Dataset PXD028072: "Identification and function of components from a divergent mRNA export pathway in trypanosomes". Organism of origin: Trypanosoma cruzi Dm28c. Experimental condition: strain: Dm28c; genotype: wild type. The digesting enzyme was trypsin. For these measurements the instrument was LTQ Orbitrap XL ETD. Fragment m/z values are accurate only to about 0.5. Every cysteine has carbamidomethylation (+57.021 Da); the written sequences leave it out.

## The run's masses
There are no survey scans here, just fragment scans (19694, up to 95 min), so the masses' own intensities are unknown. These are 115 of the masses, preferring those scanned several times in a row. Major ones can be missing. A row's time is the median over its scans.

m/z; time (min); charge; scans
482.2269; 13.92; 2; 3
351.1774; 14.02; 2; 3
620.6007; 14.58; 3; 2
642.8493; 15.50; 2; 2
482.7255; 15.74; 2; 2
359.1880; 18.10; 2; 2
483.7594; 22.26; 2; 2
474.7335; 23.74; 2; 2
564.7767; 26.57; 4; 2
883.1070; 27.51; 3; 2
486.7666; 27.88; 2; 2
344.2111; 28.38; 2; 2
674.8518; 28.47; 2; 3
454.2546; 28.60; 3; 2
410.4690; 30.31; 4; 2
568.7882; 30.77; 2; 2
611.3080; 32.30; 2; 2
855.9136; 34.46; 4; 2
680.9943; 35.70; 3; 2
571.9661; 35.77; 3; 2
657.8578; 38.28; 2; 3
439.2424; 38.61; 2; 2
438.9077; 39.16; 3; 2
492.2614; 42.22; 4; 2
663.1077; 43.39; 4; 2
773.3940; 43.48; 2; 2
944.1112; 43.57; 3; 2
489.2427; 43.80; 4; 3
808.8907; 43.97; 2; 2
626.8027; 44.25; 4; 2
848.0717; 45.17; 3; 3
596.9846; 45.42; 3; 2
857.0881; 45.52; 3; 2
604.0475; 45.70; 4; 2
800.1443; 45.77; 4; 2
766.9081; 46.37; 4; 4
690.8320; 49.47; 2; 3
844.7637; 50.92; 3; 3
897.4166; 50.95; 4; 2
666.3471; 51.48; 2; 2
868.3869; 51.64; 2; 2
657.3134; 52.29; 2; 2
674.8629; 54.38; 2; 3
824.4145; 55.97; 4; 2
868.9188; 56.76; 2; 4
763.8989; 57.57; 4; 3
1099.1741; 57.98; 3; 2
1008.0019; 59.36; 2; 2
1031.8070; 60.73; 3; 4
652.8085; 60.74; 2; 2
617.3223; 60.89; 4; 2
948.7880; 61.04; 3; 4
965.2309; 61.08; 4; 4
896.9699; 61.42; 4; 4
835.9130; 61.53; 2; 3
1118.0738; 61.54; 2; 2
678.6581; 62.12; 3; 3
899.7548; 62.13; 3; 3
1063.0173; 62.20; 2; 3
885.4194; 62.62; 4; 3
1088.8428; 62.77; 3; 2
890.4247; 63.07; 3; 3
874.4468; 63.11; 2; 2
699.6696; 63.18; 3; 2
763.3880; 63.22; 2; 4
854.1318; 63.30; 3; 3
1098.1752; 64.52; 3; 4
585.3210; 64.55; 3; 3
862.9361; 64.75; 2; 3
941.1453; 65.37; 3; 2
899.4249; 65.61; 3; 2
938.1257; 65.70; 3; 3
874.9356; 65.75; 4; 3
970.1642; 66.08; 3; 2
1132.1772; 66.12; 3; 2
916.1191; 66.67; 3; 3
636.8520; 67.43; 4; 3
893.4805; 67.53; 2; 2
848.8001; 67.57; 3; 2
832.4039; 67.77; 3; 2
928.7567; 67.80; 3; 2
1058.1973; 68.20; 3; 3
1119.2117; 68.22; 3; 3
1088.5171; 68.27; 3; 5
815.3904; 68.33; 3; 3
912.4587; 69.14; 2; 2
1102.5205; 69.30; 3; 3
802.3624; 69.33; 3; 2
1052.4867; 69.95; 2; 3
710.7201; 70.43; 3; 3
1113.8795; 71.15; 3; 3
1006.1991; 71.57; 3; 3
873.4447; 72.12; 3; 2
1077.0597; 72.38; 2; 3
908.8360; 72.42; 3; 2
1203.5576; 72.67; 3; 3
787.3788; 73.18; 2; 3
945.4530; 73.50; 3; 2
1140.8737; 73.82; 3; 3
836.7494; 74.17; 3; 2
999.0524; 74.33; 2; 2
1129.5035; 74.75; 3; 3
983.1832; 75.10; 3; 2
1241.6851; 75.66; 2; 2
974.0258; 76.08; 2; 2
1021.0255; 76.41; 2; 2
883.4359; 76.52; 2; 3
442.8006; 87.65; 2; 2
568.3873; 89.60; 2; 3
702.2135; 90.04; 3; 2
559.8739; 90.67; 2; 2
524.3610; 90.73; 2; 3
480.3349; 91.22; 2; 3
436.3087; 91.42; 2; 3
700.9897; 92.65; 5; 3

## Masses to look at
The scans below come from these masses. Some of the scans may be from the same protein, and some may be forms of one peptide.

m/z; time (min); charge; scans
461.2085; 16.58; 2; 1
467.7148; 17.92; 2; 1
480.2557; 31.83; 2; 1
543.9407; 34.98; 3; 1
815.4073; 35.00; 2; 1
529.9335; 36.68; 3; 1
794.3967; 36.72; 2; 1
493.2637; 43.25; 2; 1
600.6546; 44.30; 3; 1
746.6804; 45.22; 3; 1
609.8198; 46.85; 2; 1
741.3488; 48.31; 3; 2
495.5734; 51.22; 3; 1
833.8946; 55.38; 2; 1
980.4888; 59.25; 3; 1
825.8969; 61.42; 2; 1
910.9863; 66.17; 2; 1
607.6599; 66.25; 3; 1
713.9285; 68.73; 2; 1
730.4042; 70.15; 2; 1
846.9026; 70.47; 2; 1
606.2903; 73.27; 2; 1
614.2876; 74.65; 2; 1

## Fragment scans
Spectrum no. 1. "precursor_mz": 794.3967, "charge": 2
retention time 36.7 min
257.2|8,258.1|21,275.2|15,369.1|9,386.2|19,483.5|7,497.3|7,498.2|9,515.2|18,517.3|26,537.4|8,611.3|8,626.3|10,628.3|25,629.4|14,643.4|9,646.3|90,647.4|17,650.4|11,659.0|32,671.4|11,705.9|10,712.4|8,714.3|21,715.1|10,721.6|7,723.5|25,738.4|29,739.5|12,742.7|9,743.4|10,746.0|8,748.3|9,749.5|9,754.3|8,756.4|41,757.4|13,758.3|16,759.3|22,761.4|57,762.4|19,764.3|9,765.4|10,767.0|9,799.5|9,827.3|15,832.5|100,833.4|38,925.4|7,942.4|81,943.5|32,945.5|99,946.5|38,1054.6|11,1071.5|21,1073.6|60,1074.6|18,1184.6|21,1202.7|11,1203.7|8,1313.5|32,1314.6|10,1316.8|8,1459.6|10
Best hit: AAENEKLADELEQK, 0.99
Source protein: Putative Flagellar attachment zone protein 1 (C4B63_20g302, A0A2V2VHR4)
Explained peaks: 275.2 y2; 517.3 y4; 646.3 y5; 761.4 y6; 832.5 y7; 945.5 y8; 1073.6 y9; 537.4 y9++; 1202.7 y10; 1316.8 y11; 659.0 y11++; 723.5 y12++; 515.2 b5; 643.4 b6; 756.4 b7; 827.3 b8; 942.4 b9; 1071.5 b10; 1184.6 b11; 1313.5 b12; 721.6 b13++; 257.2 y2-H2O; 258.1 y2-NH3; 628.3 y5-H2O; 743.4 y6-H2O; 369.1 b4-NH3; 497.3 b5-H2O; 498.2 b5-NH3; 626.3 b6-NH3; 738.4 b7-H2O; 925.4 b9-NH3; 386.2 b4 or y3-H2O; 647.4 y5 iso1; 739.5 b7-H2O iso1; 757.4 b7 iso1; 762.4 y6 iso1; 833.4 y7 iso1; 943.5 b9 iso1; 946.5 y8 iso1; 1074.6 y9 iso1; 1203.7 y10 iso1; 1314.6 b12 iso1

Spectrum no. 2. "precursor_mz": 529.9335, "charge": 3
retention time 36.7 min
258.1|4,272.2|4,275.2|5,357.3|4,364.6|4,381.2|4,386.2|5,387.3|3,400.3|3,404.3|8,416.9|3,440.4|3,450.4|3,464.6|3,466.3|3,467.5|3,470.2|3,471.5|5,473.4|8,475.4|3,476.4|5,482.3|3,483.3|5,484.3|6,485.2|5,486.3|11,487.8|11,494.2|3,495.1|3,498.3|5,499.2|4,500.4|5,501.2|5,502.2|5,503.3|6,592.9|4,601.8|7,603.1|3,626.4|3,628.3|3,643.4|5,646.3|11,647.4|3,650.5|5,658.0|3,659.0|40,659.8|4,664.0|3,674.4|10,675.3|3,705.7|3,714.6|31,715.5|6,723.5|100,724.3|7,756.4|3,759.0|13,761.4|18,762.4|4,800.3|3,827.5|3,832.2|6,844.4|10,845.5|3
Same neutral mass as scan 1, in a different charge state and at about the same time. Recurring here: that scan's b7, b8, y2, y5, y6, y11++ and y12++.
Best hit: AAENEKLADELEQK, 0.99
Source protein: Putative Flagellar attachment zone protein 1 (C4B63_20g302, A0A2V2VHR4)
Explained peaks: 275.2 y2; 404.3 y3; 646.3 y5; 761.4 y6; 473.4 y8++; 601.8 y10++; 659.0 y11++; 723.5 y12++; 759.0 y13++; 272.2 b3; 756.4 b7; 827.5 b8; 714.6 y12-H2O++; 647.4 y5 iso1; 762.4 y6 iso1

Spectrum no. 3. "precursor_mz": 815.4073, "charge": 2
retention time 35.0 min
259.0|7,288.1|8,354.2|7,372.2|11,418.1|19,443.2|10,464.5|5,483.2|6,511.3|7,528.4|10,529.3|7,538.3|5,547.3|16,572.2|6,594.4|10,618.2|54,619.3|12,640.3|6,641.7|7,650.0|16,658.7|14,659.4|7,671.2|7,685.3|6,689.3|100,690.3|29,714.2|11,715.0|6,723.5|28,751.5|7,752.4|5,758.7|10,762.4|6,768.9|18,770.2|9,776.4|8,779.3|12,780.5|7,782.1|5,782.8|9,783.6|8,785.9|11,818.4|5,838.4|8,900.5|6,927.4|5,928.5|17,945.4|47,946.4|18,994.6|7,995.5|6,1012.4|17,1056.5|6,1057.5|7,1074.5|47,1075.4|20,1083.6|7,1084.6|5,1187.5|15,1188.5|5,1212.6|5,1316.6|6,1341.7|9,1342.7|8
Best hit: LAEELEQKAAENER, 0.99
Source protein: Putative Flagellar attachment zone protein 1 (C4B63_20g302, A0A2V2VHR4)
Explained peaks: 418.1 y3; 547.3 y4; 618.2 y5; 689.3 y6; 945.4 y8; 1074.5 y9; 1187.5 y10; 594.4 y10++; 1316.6 y11; 658.7 y11++; 723.5 y12++; 758.7 y13++; 443.2 b4; 685.3 b6; 1012.4 b9; 1083.6 b10; 1212.6 b11; 671.2 y6-H2O; 927.4 y8-H2O; 928.5 y8-NH3; 1056.5 y9-H2O; 1057.5 y9-NH3; 650.0 y11-H2O++; 538.3 b5-H2O; 994.6 b9-H2O; 619.3 y5 iso1; 690.3 y6 iso1; 946.4 y8 iso1; 1075.4 y9 iso1; 1084.6 b10 iso1; 1188.5 y10 iso1

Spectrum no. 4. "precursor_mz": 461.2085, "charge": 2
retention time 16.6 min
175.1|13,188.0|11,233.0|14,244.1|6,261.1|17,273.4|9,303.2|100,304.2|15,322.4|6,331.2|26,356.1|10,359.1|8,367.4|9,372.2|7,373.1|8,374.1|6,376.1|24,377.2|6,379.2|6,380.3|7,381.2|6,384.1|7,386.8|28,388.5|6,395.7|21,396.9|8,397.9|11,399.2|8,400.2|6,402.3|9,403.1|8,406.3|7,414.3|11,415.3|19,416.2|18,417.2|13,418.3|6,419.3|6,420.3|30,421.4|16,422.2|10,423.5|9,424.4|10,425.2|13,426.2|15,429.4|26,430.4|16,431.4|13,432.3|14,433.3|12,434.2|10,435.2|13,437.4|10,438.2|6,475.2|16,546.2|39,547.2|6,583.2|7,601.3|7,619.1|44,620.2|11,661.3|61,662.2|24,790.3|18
Best hit: MEDAGDKR, 0.99
Source protein: Putative elongation factor 2 (C4B63_13g152, A0A2V2VV12)
Explained peaks: 175.1 y1; 303.2 y2; 475.2 y4; 546.2 y5; 661.3 y6; 331.2 y6++; 790.3 y7; 395.7 y7++; 261.1 b2; 376.1 b3; 619.1 b6; 359.1 b3-NH3; 233.0 a2; 377.2 b3 iso1; 547.2 y5 iso1; 620.2 b6 iso1; 662.2 y6 iso1

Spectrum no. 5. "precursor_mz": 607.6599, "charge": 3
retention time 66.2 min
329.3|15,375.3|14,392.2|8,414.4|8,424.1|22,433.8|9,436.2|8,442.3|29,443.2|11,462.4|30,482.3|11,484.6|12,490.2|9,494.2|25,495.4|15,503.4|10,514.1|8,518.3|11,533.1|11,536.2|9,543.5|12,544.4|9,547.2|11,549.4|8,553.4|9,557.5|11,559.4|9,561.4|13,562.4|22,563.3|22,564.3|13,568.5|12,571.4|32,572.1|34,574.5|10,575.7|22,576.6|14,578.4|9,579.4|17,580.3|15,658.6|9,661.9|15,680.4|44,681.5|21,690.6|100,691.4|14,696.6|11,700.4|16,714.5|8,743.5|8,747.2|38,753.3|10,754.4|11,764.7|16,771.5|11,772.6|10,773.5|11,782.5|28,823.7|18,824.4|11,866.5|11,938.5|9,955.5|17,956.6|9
Best hit: GTVAIGSGLQAWAFSVTR, 0.98
Source protein: Putative elongation factor 2 (C4B63_13g152, A0A2V2VV12)
Explained peaks: 375.3 y3; 462.4 y4; 680.4 y6; 866.5 y7; 661.9 y12++; 690.6 y13++; 747.2 y14++; 782.5 y15++; 329.3 b4; 442.3 b5; 955.5 b11; 571.4 b12++; 433.8 y7++ or b10-H2O++; 773.5 b16++ or y15-H2O++; 443.2 b5 iso1; 681.5 y6 iso1; 956.6 b11 iso1

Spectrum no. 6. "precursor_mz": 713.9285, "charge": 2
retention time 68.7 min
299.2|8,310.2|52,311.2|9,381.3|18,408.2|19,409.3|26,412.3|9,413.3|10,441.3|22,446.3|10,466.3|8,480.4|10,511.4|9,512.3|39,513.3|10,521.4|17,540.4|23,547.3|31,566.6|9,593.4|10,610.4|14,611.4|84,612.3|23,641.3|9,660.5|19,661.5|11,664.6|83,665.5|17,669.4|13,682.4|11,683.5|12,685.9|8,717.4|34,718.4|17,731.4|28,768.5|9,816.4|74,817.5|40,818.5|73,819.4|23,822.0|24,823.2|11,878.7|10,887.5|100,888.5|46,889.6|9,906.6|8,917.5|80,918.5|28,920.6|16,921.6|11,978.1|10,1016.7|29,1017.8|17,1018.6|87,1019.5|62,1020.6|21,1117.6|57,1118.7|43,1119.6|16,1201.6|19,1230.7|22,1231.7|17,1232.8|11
Best hit: VPIVMAVPVLFNK, 0.99
Source protein: Uncharacterized protein (TCDM_14011, V5DFS3)
Explained peaks: 408.2 y3; 521.4 y4; 717.4 y6; 816.4 y7; 887.5 y8; 1018.6 y9; 1117.6 y10; 1230.7 y11; 664.6 y12++; 310.2 b3; 409.3 b4; 540.4 b5; 611.4 b6; 906.6 b9; 593.4 b6-H2O; 381.3 a4; 512.3 a5; 682.4 a7; 612.3 b6 iso1; 718.4 y6 iso1; 817.5 y7 iso1; 888.5 y8 iso1; 1118.7 y10 iso1; 1231.7 y11 iso1

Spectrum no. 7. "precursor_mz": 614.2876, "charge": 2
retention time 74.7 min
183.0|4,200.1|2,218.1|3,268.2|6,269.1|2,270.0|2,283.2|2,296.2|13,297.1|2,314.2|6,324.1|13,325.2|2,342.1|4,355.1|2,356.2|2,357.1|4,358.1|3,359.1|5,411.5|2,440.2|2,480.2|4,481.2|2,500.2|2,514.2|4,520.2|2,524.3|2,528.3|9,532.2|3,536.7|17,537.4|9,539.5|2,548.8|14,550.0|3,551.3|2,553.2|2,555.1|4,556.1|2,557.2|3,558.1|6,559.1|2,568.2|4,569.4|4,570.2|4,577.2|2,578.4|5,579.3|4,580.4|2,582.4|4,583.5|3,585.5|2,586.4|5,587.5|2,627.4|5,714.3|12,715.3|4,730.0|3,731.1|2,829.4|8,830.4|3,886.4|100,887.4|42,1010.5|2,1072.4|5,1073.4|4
Best hit: (ac)-LWGDSFFDAK, 0.80
Source protein: Putative elongation factor 2 (C4B63_13g152, A0A2V2VV12), if the peptide is right
Explained peaks: 218.1 y2; 480.2 y4; 627.4 y5; 714.3 y6; 829.4 y7; 886.4 y8; 1072.4 y9; 536.7 y9++; 342.1 b2; 514.2 b4; 200.1 y2-H2O; 324.1 b2-H2O; 715.3 y6 iso1; 830.4 y7 iso1; 887.4 y8 iso1

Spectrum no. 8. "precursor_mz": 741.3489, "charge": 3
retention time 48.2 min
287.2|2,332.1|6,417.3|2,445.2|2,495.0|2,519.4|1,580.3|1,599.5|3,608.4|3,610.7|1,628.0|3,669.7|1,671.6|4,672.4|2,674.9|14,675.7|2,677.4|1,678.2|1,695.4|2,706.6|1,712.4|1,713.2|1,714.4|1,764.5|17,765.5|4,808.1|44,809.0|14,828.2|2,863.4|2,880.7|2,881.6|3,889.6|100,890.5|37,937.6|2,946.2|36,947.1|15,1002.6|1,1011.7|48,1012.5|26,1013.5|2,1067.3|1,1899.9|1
Best hit: AEMLYSGESGPDDKYYVGIK, 0.90
Source protein: Putative elongation factor 2 (C4B63_13g152, A0A2V2VV12)
Explained peaks: 599.5 y10++; 628.0 y11++; 671.6 y12++; 764.5 y14++; 808.1 y15++; 889.6 y16++; 946.2 y17++; 1011.7 y18++; 674.9 y18+++; 332.1 b3; 445.2 b4; 608.4 b5; 695.4 b6; 881.6 b8; 880.7 y16-H2O++

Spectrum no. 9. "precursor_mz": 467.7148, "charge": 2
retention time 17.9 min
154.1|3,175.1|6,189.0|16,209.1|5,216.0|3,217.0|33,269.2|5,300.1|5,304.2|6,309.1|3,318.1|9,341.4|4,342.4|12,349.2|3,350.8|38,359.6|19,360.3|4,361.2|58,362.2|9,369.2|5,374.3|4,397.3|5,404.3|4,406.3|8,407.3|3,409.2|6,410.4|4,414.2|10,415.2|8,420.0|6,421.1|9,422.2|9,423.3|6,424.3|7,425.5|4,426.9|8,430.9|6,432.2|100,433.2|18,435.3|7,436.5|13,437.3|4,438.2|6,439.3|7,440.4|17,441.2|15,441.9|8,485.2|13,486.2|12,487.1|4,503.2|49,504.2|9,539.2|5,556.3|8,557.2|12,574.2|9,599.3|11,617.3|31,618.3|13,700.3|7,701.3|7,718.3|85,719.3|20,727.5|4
Best hit: SETNAAGER, 0.99
Source protein: Putative elongation factor 2 (C4B63_13g152, A0A2V2VV12)
Explained peaks: 175.1 y1; 304.2 y2; 361.2 y3; 432.2 y4; 503.2 y5; 617.3 y6; 309.1 y6++; 718.3 y7; 359.6 y7++; 217.0 b2; 318.1 b3; 574.2 b6; 700.3 y7-H2O; 701.3 y7-NH3; 350.8 y7-H2O++; 300.1 b3-H2O; 556.3 b6-H2O; 557.2 b6-NH3; 189.0 a2; 414.2 b4-H2O or y4-H2O; 485.2 y5-H2O or b5-H2O; 362.2 y3 iso1; 433.2 y4 iso1; 504.2 y5 iso1; 618.3 y6 iso1; 719.3 y7 iso1

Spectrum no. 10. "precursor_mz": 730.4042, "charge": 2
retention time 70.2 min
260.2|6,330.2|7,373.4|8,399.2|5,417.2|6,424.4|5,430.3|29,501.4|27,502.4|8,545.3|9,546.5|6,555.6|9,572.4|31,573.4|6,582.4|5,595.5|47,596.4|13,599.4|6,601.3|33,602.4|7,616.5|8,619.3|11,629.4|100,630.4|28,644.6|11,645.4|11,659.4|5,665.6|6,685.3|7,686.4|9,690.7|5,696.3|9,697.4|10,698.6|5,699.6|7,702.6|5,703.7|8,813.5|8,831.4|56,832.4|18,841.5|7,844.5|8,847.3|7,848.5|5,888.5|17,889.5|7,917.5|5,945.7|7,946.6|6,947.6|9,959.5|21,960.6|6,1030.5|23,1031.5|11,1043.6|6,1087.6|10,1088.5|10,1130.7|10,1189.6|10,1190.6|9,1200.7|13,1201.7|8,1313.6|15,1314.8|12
Best hit: (fo)-STLSDSLVGAAGIIK, 0.80
Source protein: Putative elongation factor 2 (C4B63_13g152, A0A2V2VV12), if the peptide is right
Explained peaks: 260.2 y2; 373.4 y3; 430.3 y4; 501.4 y5; 572.4 y6; 629.4 y7; 841.5 y9; 1043.6 y11; 1130.7 y12; 330.2 b3; 417.2 b4; 619.3 b6; 831.4 b8; 888.5 b9; 959.5 b10; 1030.5 b11; 1087.6 b12; 1200.7 b13; 1313.6 b14; 399.2 b4-H2O; 601.3 b6-H2O; 813.5 b8-H2O; 502.4 y5 iso1; 573.4 y6 iso1; 602.4 b6-H2O iso1; 630.4 y7 iso1; 832.4 b8 iso1; 889.5 b9 iso1; 960.6 b10 iso1; 1031.5 b11 iso1; 1201.7 b13 iso1; 1314.8 b14 iso1

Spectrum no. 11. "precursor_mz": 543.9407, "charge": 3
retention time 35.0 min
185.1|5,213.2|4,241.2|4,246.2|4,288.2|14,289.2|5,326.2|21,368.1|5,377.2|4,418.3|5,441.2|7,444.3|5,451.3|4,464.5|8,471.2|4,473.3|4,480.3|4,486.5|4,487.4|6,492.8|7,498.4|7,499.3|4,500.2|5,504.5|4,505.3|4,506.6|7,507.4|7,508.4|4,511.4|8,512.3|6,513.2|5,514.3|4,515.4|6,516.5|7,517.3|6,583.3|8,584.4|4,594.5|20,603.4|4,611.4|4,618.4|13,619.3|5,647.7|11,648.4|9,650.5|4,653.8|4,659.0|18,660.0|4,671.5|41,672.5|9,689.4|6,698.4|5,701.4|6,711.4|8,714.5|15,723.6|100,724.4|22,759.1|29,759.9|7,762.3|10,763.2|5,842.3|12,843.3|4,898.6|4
Same neutral mass as scan 3, at another charge and at about the same time. Recurring here: that scan's y3, y5, y6, y10++, y11++, y12++ and y13++.
Best hit: LAEELEQKAAENER, 0.99
Source protein: Putative Flagellar attachment zone protein 1 (C4B63_20g302, A0A2V2VHR4)
Explained peaks: 418.3 y3; 618.4 y5; 689.4 y6; 473.3 y8++; 594.5 y10++; 659.0 y11++; 723.6 y12++; 759.1 y13++; 185.1 b2; 714.5 y12-H2O++; 619.3 y5 iso1

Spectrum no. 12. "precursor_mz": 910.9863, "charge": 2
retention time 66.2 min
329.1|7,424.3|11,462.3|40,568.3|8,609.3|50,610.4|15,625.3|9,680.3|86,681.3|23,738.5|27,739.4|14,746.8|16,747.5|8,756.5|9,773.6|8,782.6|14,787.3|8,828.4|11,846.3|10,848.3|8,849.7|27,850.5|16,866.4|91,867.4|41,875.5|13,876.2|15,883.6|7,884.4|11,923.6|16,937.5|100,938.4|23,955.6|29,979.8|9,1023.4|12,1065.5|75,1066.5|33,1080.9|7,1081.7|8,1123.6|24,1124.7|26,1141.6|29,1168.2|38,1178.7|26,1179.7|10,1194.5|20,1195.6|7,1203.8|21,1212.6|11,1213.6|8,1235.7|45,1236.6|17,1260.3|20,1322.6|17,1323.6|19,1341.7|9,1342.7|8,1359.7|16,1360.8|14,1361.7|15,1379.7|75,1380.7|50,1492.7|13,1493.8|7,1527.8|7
Same neutral mass as scan 5, in a different charge state and at about the same time. Shared peaks include scan 5's b4, b11, y4, y6, y7, y14++ and y15++.
Best hit: GTVAIGSGLQAWAFSVTR, 0.99
Source protein: Putative elongation factor 2 (C4B63_13g152, A0A2V2VV12)
Explained peaks: 462.3 y4; 609.3 y5; 680.3 y6; 866.4 y7; 937.5 y8; 1065.5 y9; 1178.7 y10; 1235.7 y11; 1322.6 y12; 1379.7 y13; 1492.7 y14; 746.8 y14++; 782.6 y15++; 329.1 b4; 756.5 b9; 884.4 b10; 955.6 b11; 1141.6 b12; 1212.6 b13; 1359.7 b14; 1361.7 y13-H2O; 773.6 y15-H2O++; 424.3 b5-H2O; 568.3 b7-H2O; 625.3 b8-H2O; 1123.6 b12-H2O; 1341.7 b14-H2O; 1527.8 b16-H2O; 610.4 y5 iso1; 681.3 y6 iso1; 867.4 y7 iso1; 1066.5 y9 iso1; 1179.7 y10 iso1; 1213.6 b13 iso1; 1236.6 y11 iso1; 1360.8 b14 iso1; 1380.7 y13 iso1; 1493.8 y14 iso1

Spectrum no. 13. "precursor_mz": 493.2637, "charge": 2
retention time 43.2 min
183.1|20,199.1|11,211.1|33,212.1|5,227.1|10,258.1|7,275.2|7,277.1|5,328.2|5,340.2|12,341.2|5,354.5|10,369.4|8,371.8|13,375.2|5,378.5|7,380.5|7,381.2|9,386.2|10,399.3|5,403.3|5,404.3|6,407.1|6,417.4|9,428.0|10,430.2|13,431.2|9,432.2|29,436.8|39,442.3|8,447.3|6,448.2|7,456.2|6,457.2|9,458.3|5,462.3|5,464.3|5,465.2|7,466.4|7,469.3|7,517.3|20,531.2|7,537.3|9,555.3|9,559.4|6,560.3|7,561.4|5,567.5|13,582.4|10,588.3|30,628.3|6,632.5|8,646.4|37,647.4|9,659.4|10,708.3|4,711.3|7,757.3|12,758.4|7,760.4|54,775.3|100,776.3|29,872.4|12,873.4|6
Best hit: unassigned

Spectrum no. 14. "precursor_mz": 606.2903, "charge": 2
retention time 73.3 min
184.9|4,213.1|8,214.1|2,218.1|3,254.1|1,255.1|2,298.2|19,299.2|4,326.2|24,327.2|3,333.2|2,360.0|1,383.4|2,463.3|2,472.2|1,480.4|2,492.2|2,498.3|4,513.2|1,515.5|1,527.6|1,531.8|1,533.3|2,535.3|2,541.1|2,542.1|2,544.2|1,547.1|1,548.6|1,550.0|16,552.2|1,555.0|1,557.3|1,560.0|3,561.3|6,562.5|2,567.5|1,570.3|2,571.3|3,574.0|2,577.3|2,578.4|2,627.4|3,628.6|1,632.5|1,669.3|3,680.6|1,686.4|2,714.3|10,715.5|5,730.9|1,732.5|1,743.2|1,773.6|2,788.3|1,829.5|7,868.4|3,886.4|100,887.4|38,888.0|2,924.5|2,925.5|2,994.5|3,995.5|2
Best hit: (+26)-LWGDSFFDAK, 0.55
Source protein: Putative elongation factor 2 (C4B63_13g152, A0A2V2VV12), if the peptide is right
Explained peaks: 218.1 y2; 627.4 y5; 714.3 y6; 829.5 y7; 886.4 y8; 326.2 b2; 383.4 b3; 498.3 b4; 994.5 b8; 868.4 y8-H2O; 298.2 a2; 628.6 y5 iso1; 715.5 y6 iso1; 887.4 y8 iso1; 995.5 b8 iso1

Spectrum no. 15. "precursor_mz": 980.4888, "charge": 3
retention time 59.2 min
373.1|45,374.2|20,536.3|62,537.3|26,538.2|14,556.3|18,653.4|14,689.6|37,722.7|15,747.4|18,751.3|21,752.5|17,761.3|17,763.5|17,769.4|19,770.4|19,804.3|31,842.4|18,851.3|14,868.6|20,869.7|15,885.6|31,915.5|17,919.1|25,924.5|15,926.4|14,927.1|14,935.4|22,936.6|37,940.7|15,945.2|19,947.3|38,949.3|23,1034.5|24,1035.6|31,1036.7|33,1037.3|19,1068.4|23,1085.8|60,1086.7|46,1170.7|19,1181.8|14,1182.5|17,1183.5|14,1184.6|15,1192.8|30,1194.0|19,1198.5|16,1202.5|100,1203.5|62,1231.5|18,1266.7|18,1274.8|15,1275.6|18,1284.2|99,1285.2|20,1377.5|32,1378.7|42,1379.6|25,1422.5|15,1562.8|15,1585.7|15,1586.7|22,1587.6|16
Best hit: TLQNVNVVISTYN(deam)DPVM(ox)GDVQVYPEK, 0.50; alternatively TLQNVNVVISTYNDPVM(ox)GDVQ(deam)VYPEK, 0.15; alternatively TLQNVNVVISTYNDPVM(ox)GDVQVYPEK with an M+1 precursor, 0.15
Either deamidation, or the instrument picked a heavier isotope.
Source protein: Putative elongation factor 2 (C4B63_13g152, A0A2V2VV12)
Explained peaks, taking the likeliest candidate: 373.1 y3; 536.3 y4; 763.5 y6; 1034.5 y9; 1377.5 y12; 689.6 y12++; 804.3 y14++; 885.6 y15++; 936.6 y16++; 1036.7 y18++; 1085.8 y19++; 1192.8 y21++; 556.3 b5; 769.4 b7; 868.6 b8; 1068.4 b10; 1562.8 b14; 1202.5 b22++; 1284.2 b23++; 751.3 b7-H2O; 851.3 b8-NH3; 537.3 y4 iso1

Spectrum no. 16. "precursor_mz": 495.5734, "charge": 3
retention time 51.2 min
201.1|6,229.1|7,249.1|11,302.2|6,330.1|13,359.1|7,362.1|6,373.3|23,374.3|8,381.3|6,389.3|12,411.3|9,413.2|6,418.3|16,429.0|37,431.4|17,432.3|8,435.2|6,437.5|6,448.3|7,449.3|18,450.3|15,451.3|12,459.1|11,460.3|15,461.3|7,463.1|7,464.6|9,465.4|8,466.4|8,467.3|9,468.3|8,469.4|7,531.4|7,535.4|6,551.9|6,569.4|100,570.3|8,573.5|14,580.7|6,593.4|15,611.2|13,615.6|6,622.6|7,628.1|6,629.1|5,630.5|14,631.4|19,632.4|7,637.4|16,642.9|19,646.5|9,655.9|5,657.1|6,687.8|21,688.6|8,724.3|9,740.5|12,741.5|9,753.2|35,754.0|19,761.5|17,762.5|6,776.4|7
Best hit: no reliable match

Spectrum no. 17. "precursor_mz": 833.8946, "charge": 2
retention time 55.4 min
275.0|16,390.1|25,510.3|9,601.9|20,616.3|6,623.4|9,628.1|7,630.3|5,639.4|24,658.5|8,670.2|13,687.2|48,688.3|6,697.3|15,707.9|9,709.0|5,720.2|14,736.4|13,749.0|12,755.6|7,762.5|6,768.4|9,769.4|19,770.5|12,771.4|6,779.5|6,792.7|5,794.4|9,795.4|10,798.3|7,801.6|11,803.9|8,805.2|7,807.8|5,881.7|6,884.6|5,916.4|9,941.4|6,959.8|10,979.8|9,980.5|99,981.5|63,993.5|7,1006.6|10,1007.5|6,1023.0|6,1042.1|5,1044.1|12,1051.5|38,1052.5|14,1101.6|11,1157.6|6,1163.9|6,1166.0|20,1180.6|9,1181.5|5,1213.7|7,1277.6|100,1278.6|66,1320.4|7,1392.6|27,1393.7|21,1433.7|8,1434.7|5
Best hit: NCDPEAPLM(ox)LYISK, 0.99
Source protein: Putative elongation factor 2 (C4B63_13g152, A0A2V2VV12)
Explained peaks: 510.3 y4; 623.4 y5; 980.5 y8; 1051.5 y9; 1180.6 y10; 1277.6 y11; 639.4 y11++; 1392.6 y12; 697.3 y12++; 275.0 b2; 390.1 b3; 616.3 b5; 687.2 b6; 1157.6 b10; 1320.4 b11; 1433.7 b12; 630.3 y11-H2O++; 670.2 b6-NH3; 688.3 b6 iso1; 981.5 y8 iso1; 1052.5 y9 iso1; 1181.5 y10 iso1; 1278.6 y11 iso1; 1393.7 y12 iso1; 1434.7 b12 iso1

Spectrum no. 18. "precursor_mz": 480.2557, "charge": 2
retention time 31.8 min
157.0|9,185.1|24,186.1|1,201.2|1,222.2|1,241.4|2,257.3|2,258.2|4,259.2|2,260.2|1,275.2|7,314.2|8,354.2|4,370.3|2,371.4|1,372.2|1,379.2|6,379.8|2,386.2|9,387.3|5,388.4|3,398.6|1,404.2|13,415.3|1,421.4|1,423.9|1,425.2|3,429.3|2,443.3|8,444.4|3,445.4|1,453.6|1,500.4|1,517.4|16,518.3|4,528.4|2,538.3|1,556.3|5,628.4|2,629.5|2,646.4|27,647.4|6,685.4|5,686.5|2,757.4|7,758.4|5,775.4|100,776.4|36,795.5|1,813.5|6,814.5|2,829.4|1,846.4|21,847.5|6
Relative to scan 3, the neutral mass is about 670.30 Da lighter. The peaks in common include scan 3's b4 and b6. Moved by the same mass: that scan's y8 to 275.2 (y2 here), y9 to 404.2 (y3 here), y10 to 517.4 (y4 here), y11 to 646.4 (y5 here).
Best hit: LAEELEQK, 0.99
Source protein: Putative Flagellar attachment zone protein 1 (C4B63_20g302, A0A2V2VHR4)
Explained peaks: 275.2 y2; 404.2 y3; 517.4 y4; 646.4 y5; 775.4 y6; 846.4 y7; 185.1 b2; 314.2 b3; 443.3 b4; 556.3 b5; 685.4 b6; 813.5 b7; 257.3 y2-H2O; 258.2 y2-NH3; 386.2 y3-H2O; 757.4 y6-H2O; 425.2 b4-H2O; 157.0 a2; 528.4 a5; 518.3 y4 iso1; 647.4 y5 iso1; 686.5 b6 iso1; 776.4 y6 iso1; 814.5 b7 iso1; 847.5 y7 iso1

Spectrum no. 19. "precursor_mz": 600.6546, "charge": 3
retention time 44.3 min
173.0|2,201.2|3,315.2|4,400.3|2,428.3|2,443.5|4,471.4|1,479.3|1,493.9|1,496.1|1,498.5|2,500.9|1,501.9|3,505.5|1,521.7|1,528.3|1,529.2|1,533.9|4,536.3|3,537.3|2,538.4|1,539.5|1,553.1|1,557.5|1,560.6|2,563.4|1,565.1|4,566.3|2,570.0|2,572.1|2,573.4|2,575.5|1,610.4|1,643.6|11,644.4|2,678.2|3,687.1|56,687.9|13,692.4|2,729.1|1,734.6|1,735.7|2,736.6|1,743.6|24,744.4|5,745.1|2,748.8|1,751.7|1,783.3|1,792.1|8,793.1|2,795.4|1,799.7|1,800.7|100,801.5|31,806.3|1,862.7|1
Best hit: SLNISLTADEREQVPK, 0.99
Source protein: Putative elongation factor 2 (C4B63_13g152, A0A2V2VV12)
Explained peaks: 443.5 y7++; 536.3 y9++; 643.6 y11++; 687.1 y12++; 743.6 y13++; 800.7 y14++; 201.2 b2; 315.2 b3; 428.3 b4; 400.3 a4

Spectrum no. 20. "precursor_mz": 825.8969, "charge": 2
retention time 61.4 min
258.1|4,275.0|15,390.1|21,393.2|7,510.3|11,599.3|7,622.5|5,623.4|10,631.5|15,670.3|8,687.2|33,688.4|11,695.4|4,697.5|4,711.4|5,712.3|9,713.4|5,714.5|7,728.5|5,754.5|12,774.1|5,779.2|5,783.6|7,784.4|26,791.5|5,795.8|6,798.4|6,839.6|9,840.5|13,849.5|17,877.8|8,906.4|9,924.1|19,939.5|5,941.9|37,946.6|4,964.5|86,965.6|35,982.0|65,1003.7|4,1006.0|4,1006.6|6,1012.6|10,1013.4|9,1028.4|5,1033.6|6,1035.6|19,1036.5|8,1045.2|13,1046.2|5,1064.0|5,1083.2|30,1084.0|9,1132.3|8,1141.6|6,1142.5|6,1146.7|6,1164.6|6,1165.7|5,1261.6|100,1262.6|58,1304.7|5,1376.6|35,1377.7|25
Relative to scan 17, this peptide measures about 16.00 Da lighter. Shared peaks include that scan's b2, b3, b6, y4 and y5. Moved by the same mass: scan 17's b10 to 1141.6, y8 to 964.5, y9 to 1035.6, y10 to 1164.6, y11 to 1261.6.
Best hit: NCDPEAPLMLYISK, 0.99
Source protein: Putative elongation factor 2 (C4B63_13g152, A0A2V2VV12)
Explained peaks: 510.3 y4; 623.4 y5; 754.5 y6; 964.5 y8; 1035.6 y9; 1164.6 y10; 1261.6 y11; 631.5 y11++; 1376.6 y12; 275.0 b2; 390.1 b3; 687.2 b6; 1028.4 b9; 1141.6 b10; 849.5 y7-H2O; 946.6 y8-H2O; 1146.7 y10-H2O; 258.1 b2-NH3; 965.6 y8 iso1; 1036.5 y9 iso1; 1165.7 y10 iso1; 1262.6 y11 iso1; 1377.7 y12 iso1

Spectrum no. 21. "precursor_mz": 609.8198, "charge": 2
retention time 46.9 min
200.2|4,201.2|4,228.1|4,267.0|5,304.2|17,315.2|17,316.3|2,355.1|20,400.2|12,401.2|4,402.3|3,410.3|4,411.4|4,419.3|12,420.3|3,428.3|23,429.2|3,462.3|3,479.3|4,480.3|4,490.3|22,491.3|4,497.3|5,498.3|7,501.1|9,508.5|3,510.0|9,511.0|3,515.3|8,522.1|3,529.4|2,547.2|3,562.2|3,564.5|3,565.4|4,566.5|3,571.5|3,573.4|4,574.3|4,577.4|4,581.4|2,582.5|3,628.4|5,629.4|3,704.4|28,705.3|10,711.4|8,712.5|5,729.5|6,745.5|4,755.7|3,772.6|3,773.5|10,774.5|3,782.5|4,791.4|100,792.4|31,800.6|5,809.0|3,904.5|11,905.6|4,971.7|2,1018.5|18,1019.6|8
Compared with scan 19, this peptide measures about 581.32 Da lighter. Recurring here: scan 19's b2, b3 and b4. Moved by the same mass, divided by the ion's charge: that scan's y14++ to 510.0 (y9++ here).
Best hit: SLNISLTADER, 0.99
Source protein: Putative elongation factor 2 (C4B63_13g152, A0A2V2VV12)
Explained peaks: 304.2 y2; 419.3 y3; 490.3 y4; 704.4 y6; 791.4 y7; 904.5 y8; 1018.5 y9; 510.0 y9++; 201.2 b2; 315.2 b3; 428.3 b4; 515.3 b5; 628.4 b6; 729.5 b7; 800.6 b8; 574.3 y5-NH3; 773.5 y7-H2O; 410.3 b4-H2O; 411.4 b4-NH3; 497.3 b5-H2O; 498.3 b5-NH3; 711.4 b7-H2O; 782.5 b8-H2O; 400.2 a4; 420.3 y3 iso1; 429.2 b4 iso1; 491.3 y4 iso1; 705.3 y6 iso1; 792.4 y7 iso1; 905.6 y8 iso1; 1019.6 y9 iso1

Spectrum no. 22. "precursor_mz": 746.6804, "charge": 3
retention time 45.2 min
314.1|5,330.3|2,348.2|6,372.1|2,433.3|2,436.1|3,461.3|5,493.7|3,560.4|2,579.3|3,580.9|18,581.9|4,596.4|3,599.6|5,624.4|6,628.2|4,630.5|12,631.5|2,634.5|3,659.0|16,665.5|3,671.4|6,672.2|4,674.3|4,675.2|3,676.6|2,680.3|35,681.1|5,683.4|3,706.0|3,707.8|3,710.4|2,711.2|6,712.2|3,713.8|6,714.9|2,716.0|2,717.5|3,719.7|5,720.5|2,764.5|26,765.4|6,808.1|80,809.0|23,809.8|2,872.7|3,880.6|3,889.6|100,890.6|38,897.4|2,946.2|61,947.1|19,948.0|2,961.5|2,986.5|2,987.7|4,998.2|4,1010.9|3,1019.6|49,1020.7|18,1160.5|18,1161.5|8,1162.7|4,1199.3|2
Relative to scan 8, the neutral mass is about 15.99 Da heavier. Recurring here: scan 8's y10++, y12++, y14++, y15++, y16++ and y17++. Moved by the same mass, divided by the ion's charge: scan 8's b3 to 348.2, b4 to 461.3, b5 to 624.4, b8 to 897.4, y18++ to 1019.6.
Best hit: AEM(ox)LYSGESGPDDKYYVGIK, 0.99
Source protein: Putative elongation factor 2 (C4B63_13g152, A0A2V2VV12)
Explained peaks: 579.3 y5; 599.6 y10++; 671.4 y12++; 764.5 y14++; 808.1 y15++; 889.6 y16++; 946.2 y17++; 1019.6 y18++; 680.3 y18+++; 348.2 b3; 461.3 b4; 624.4 b5; 897.4 b8; 961.5 b17++

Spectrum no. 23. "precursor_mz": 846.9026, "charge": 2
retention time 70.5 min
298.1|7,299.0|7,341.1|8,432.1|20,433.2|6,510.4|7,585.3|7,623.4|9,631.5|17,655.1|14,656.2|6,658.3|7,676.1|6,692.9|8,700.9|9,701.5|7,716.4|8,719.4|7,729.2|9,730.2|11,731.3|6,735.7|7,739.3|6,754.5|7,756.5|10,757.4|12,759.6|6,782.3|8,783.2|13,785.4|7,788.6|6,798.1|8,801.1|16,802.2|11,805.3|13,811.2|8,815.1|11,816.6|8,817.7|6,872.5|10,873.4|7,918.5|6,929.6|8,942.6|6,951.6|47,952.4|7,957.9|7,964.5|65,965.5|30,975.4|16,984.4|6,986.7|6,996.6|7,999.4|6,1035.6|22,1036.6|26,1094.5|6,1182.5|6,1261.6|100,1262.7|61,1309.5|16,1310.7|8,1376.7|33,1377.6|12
Compared with scan 20, this peptide measures about 42.01 Da heavier. The peaks in common include that scan's y5, y6, y8, y9, y11, y11++ and y12. Shifted by that mass: that scan's b3 to 432.1, b6 to 729.2.
Best hit: (ac)-NCDPEAPLMLYISK, 0.85
Source protein: Putative elongation factor 2 (C4B63_13g152, A0A2V2VV12)
Explained peaks: 623.4 y5; 754.5 y6; 964.5 y8; 1035.6 y9; 1261.6 y11; 631.5 y11++; 1376.7 y12; 432.1 b3; 658.3 b5; 729.2 b6; 299.0 b2-H2O; 433.2 b3 iso1; 965.5 y8 iso1; 1262.7 y11 iso1; 1377.6 y12 iso1

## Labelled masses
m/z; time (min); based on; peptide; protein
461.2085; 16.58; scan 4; MEDAGDKR; Putative elongation factor 2 (A0A2V2VV12)
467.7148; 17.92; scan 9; SETNAAGER; Putative elongation factor 2 (A0A2V2VV12)
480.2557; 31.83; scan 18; LAEELEQK; Putative Flagellar attachment zone protein 1 (A0A2V2VHR4)
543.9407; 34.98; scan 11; LAEELEQKAAENER; Putative Flagellar attachment zone protein 1 (A0A2V2VHR4)
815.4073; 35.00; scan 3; LAEELEQKAAENER; Putative Flagellar attachment zone protein 1 (A0A2V2VHR4)
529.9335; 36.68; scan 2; AAENEKLADELEQK; Putative Flagellar attachment zone protein 1 (A0A2V2VHR4)
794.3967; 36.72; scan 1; AAENEKLADELEQK; Putative Flagellar attachment zone protein 1 (A0A2V2VHR4)
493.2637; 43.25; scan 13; unknown; -
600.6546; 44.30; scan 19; SLNISLTADEREQVPK; Putative elongation factor 2 (A0A2V2VV12)
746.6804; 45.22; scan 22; AEM(ox)LYSGESGPDDKYYVGIK; Putative elongation factor 2 (A0A2V2VV12)
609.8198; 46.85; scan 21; SLNISLTADER; Putative elongation factor 2 (A0A2V2VV12)
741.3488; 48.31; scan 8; AEMLYSGESGPDDKYYVGIK; Putative elongation factor 2 (A0A2V2VV12)
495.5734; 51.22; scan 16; unknown; -
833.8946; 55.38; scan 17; NCDPEAPLM(ox)LYISK; Putative elongation factor 2 (A0A2V2VV12)
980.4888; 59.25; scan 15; TLQNVNVVISTYN(deam)DPVM(ox)GDVQVYPEK (uncertain); Putative elongation factor 2 (A0A2V2VV12)
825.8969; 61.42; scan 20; NCDPEAPLMLYISK; Putative elongation factor 2 (A0A2V2VV12)
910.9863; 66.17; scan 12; GTVAIGSGLQAWAFSVTR; Putative elongation factor 2 (A0A2V2VV12)
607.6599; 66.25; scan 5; GTVAIGSGLQAWAFSVTR; Putative elongation factor 2 (A0A2V2VV12)
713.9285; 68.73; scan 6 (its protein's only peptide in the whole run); VPIVMAVPVLFNK; Uncharacterized protein (V5DFS3) (rests on one peptide)
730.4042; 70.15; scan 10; (fo)-STLSDSLVGAAGIIK (uncertain); Putative elongation factor 2 (A0A2V2VV12), if the peptide is right
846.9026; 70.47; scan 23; (ac)-NCDPEAPLMLYISK; Putative elongation factor 2 (A0A2V2VV12)
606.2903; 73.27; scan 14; (+26)-LWGDSFFDAK (uncertain); Putative elongation factor 2 (A0A2V2VV12), if the peptide is right
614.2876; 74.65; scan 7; (ac)-LWGDSFFDAK (uncertain); Putative elongation factor 2 (A0A2V2VV12), if the peptide is right

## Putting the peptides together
- Scans 1, 2, 3, 11 and 18: 3 peptides of Putative Flagellar attachment zone protein 1 (C4B63_20g302, A0A2V2VHR4). These scans cover residues 1030-1043 and 1122-1135 of its 2036 residues.
- Scans 4, 5, 8, 9, 12, 15, 17, 19, 20, 21, 22 and 23: 8 peptides of Putative elongation factor 2 (C4B63_13g152, A0A2V2VV12). These scans cover residues 48-55, 179-222, 258-266, 300-315 and 351-384 of its 846 residues. Scans 7, 10 and 14 may belong here too.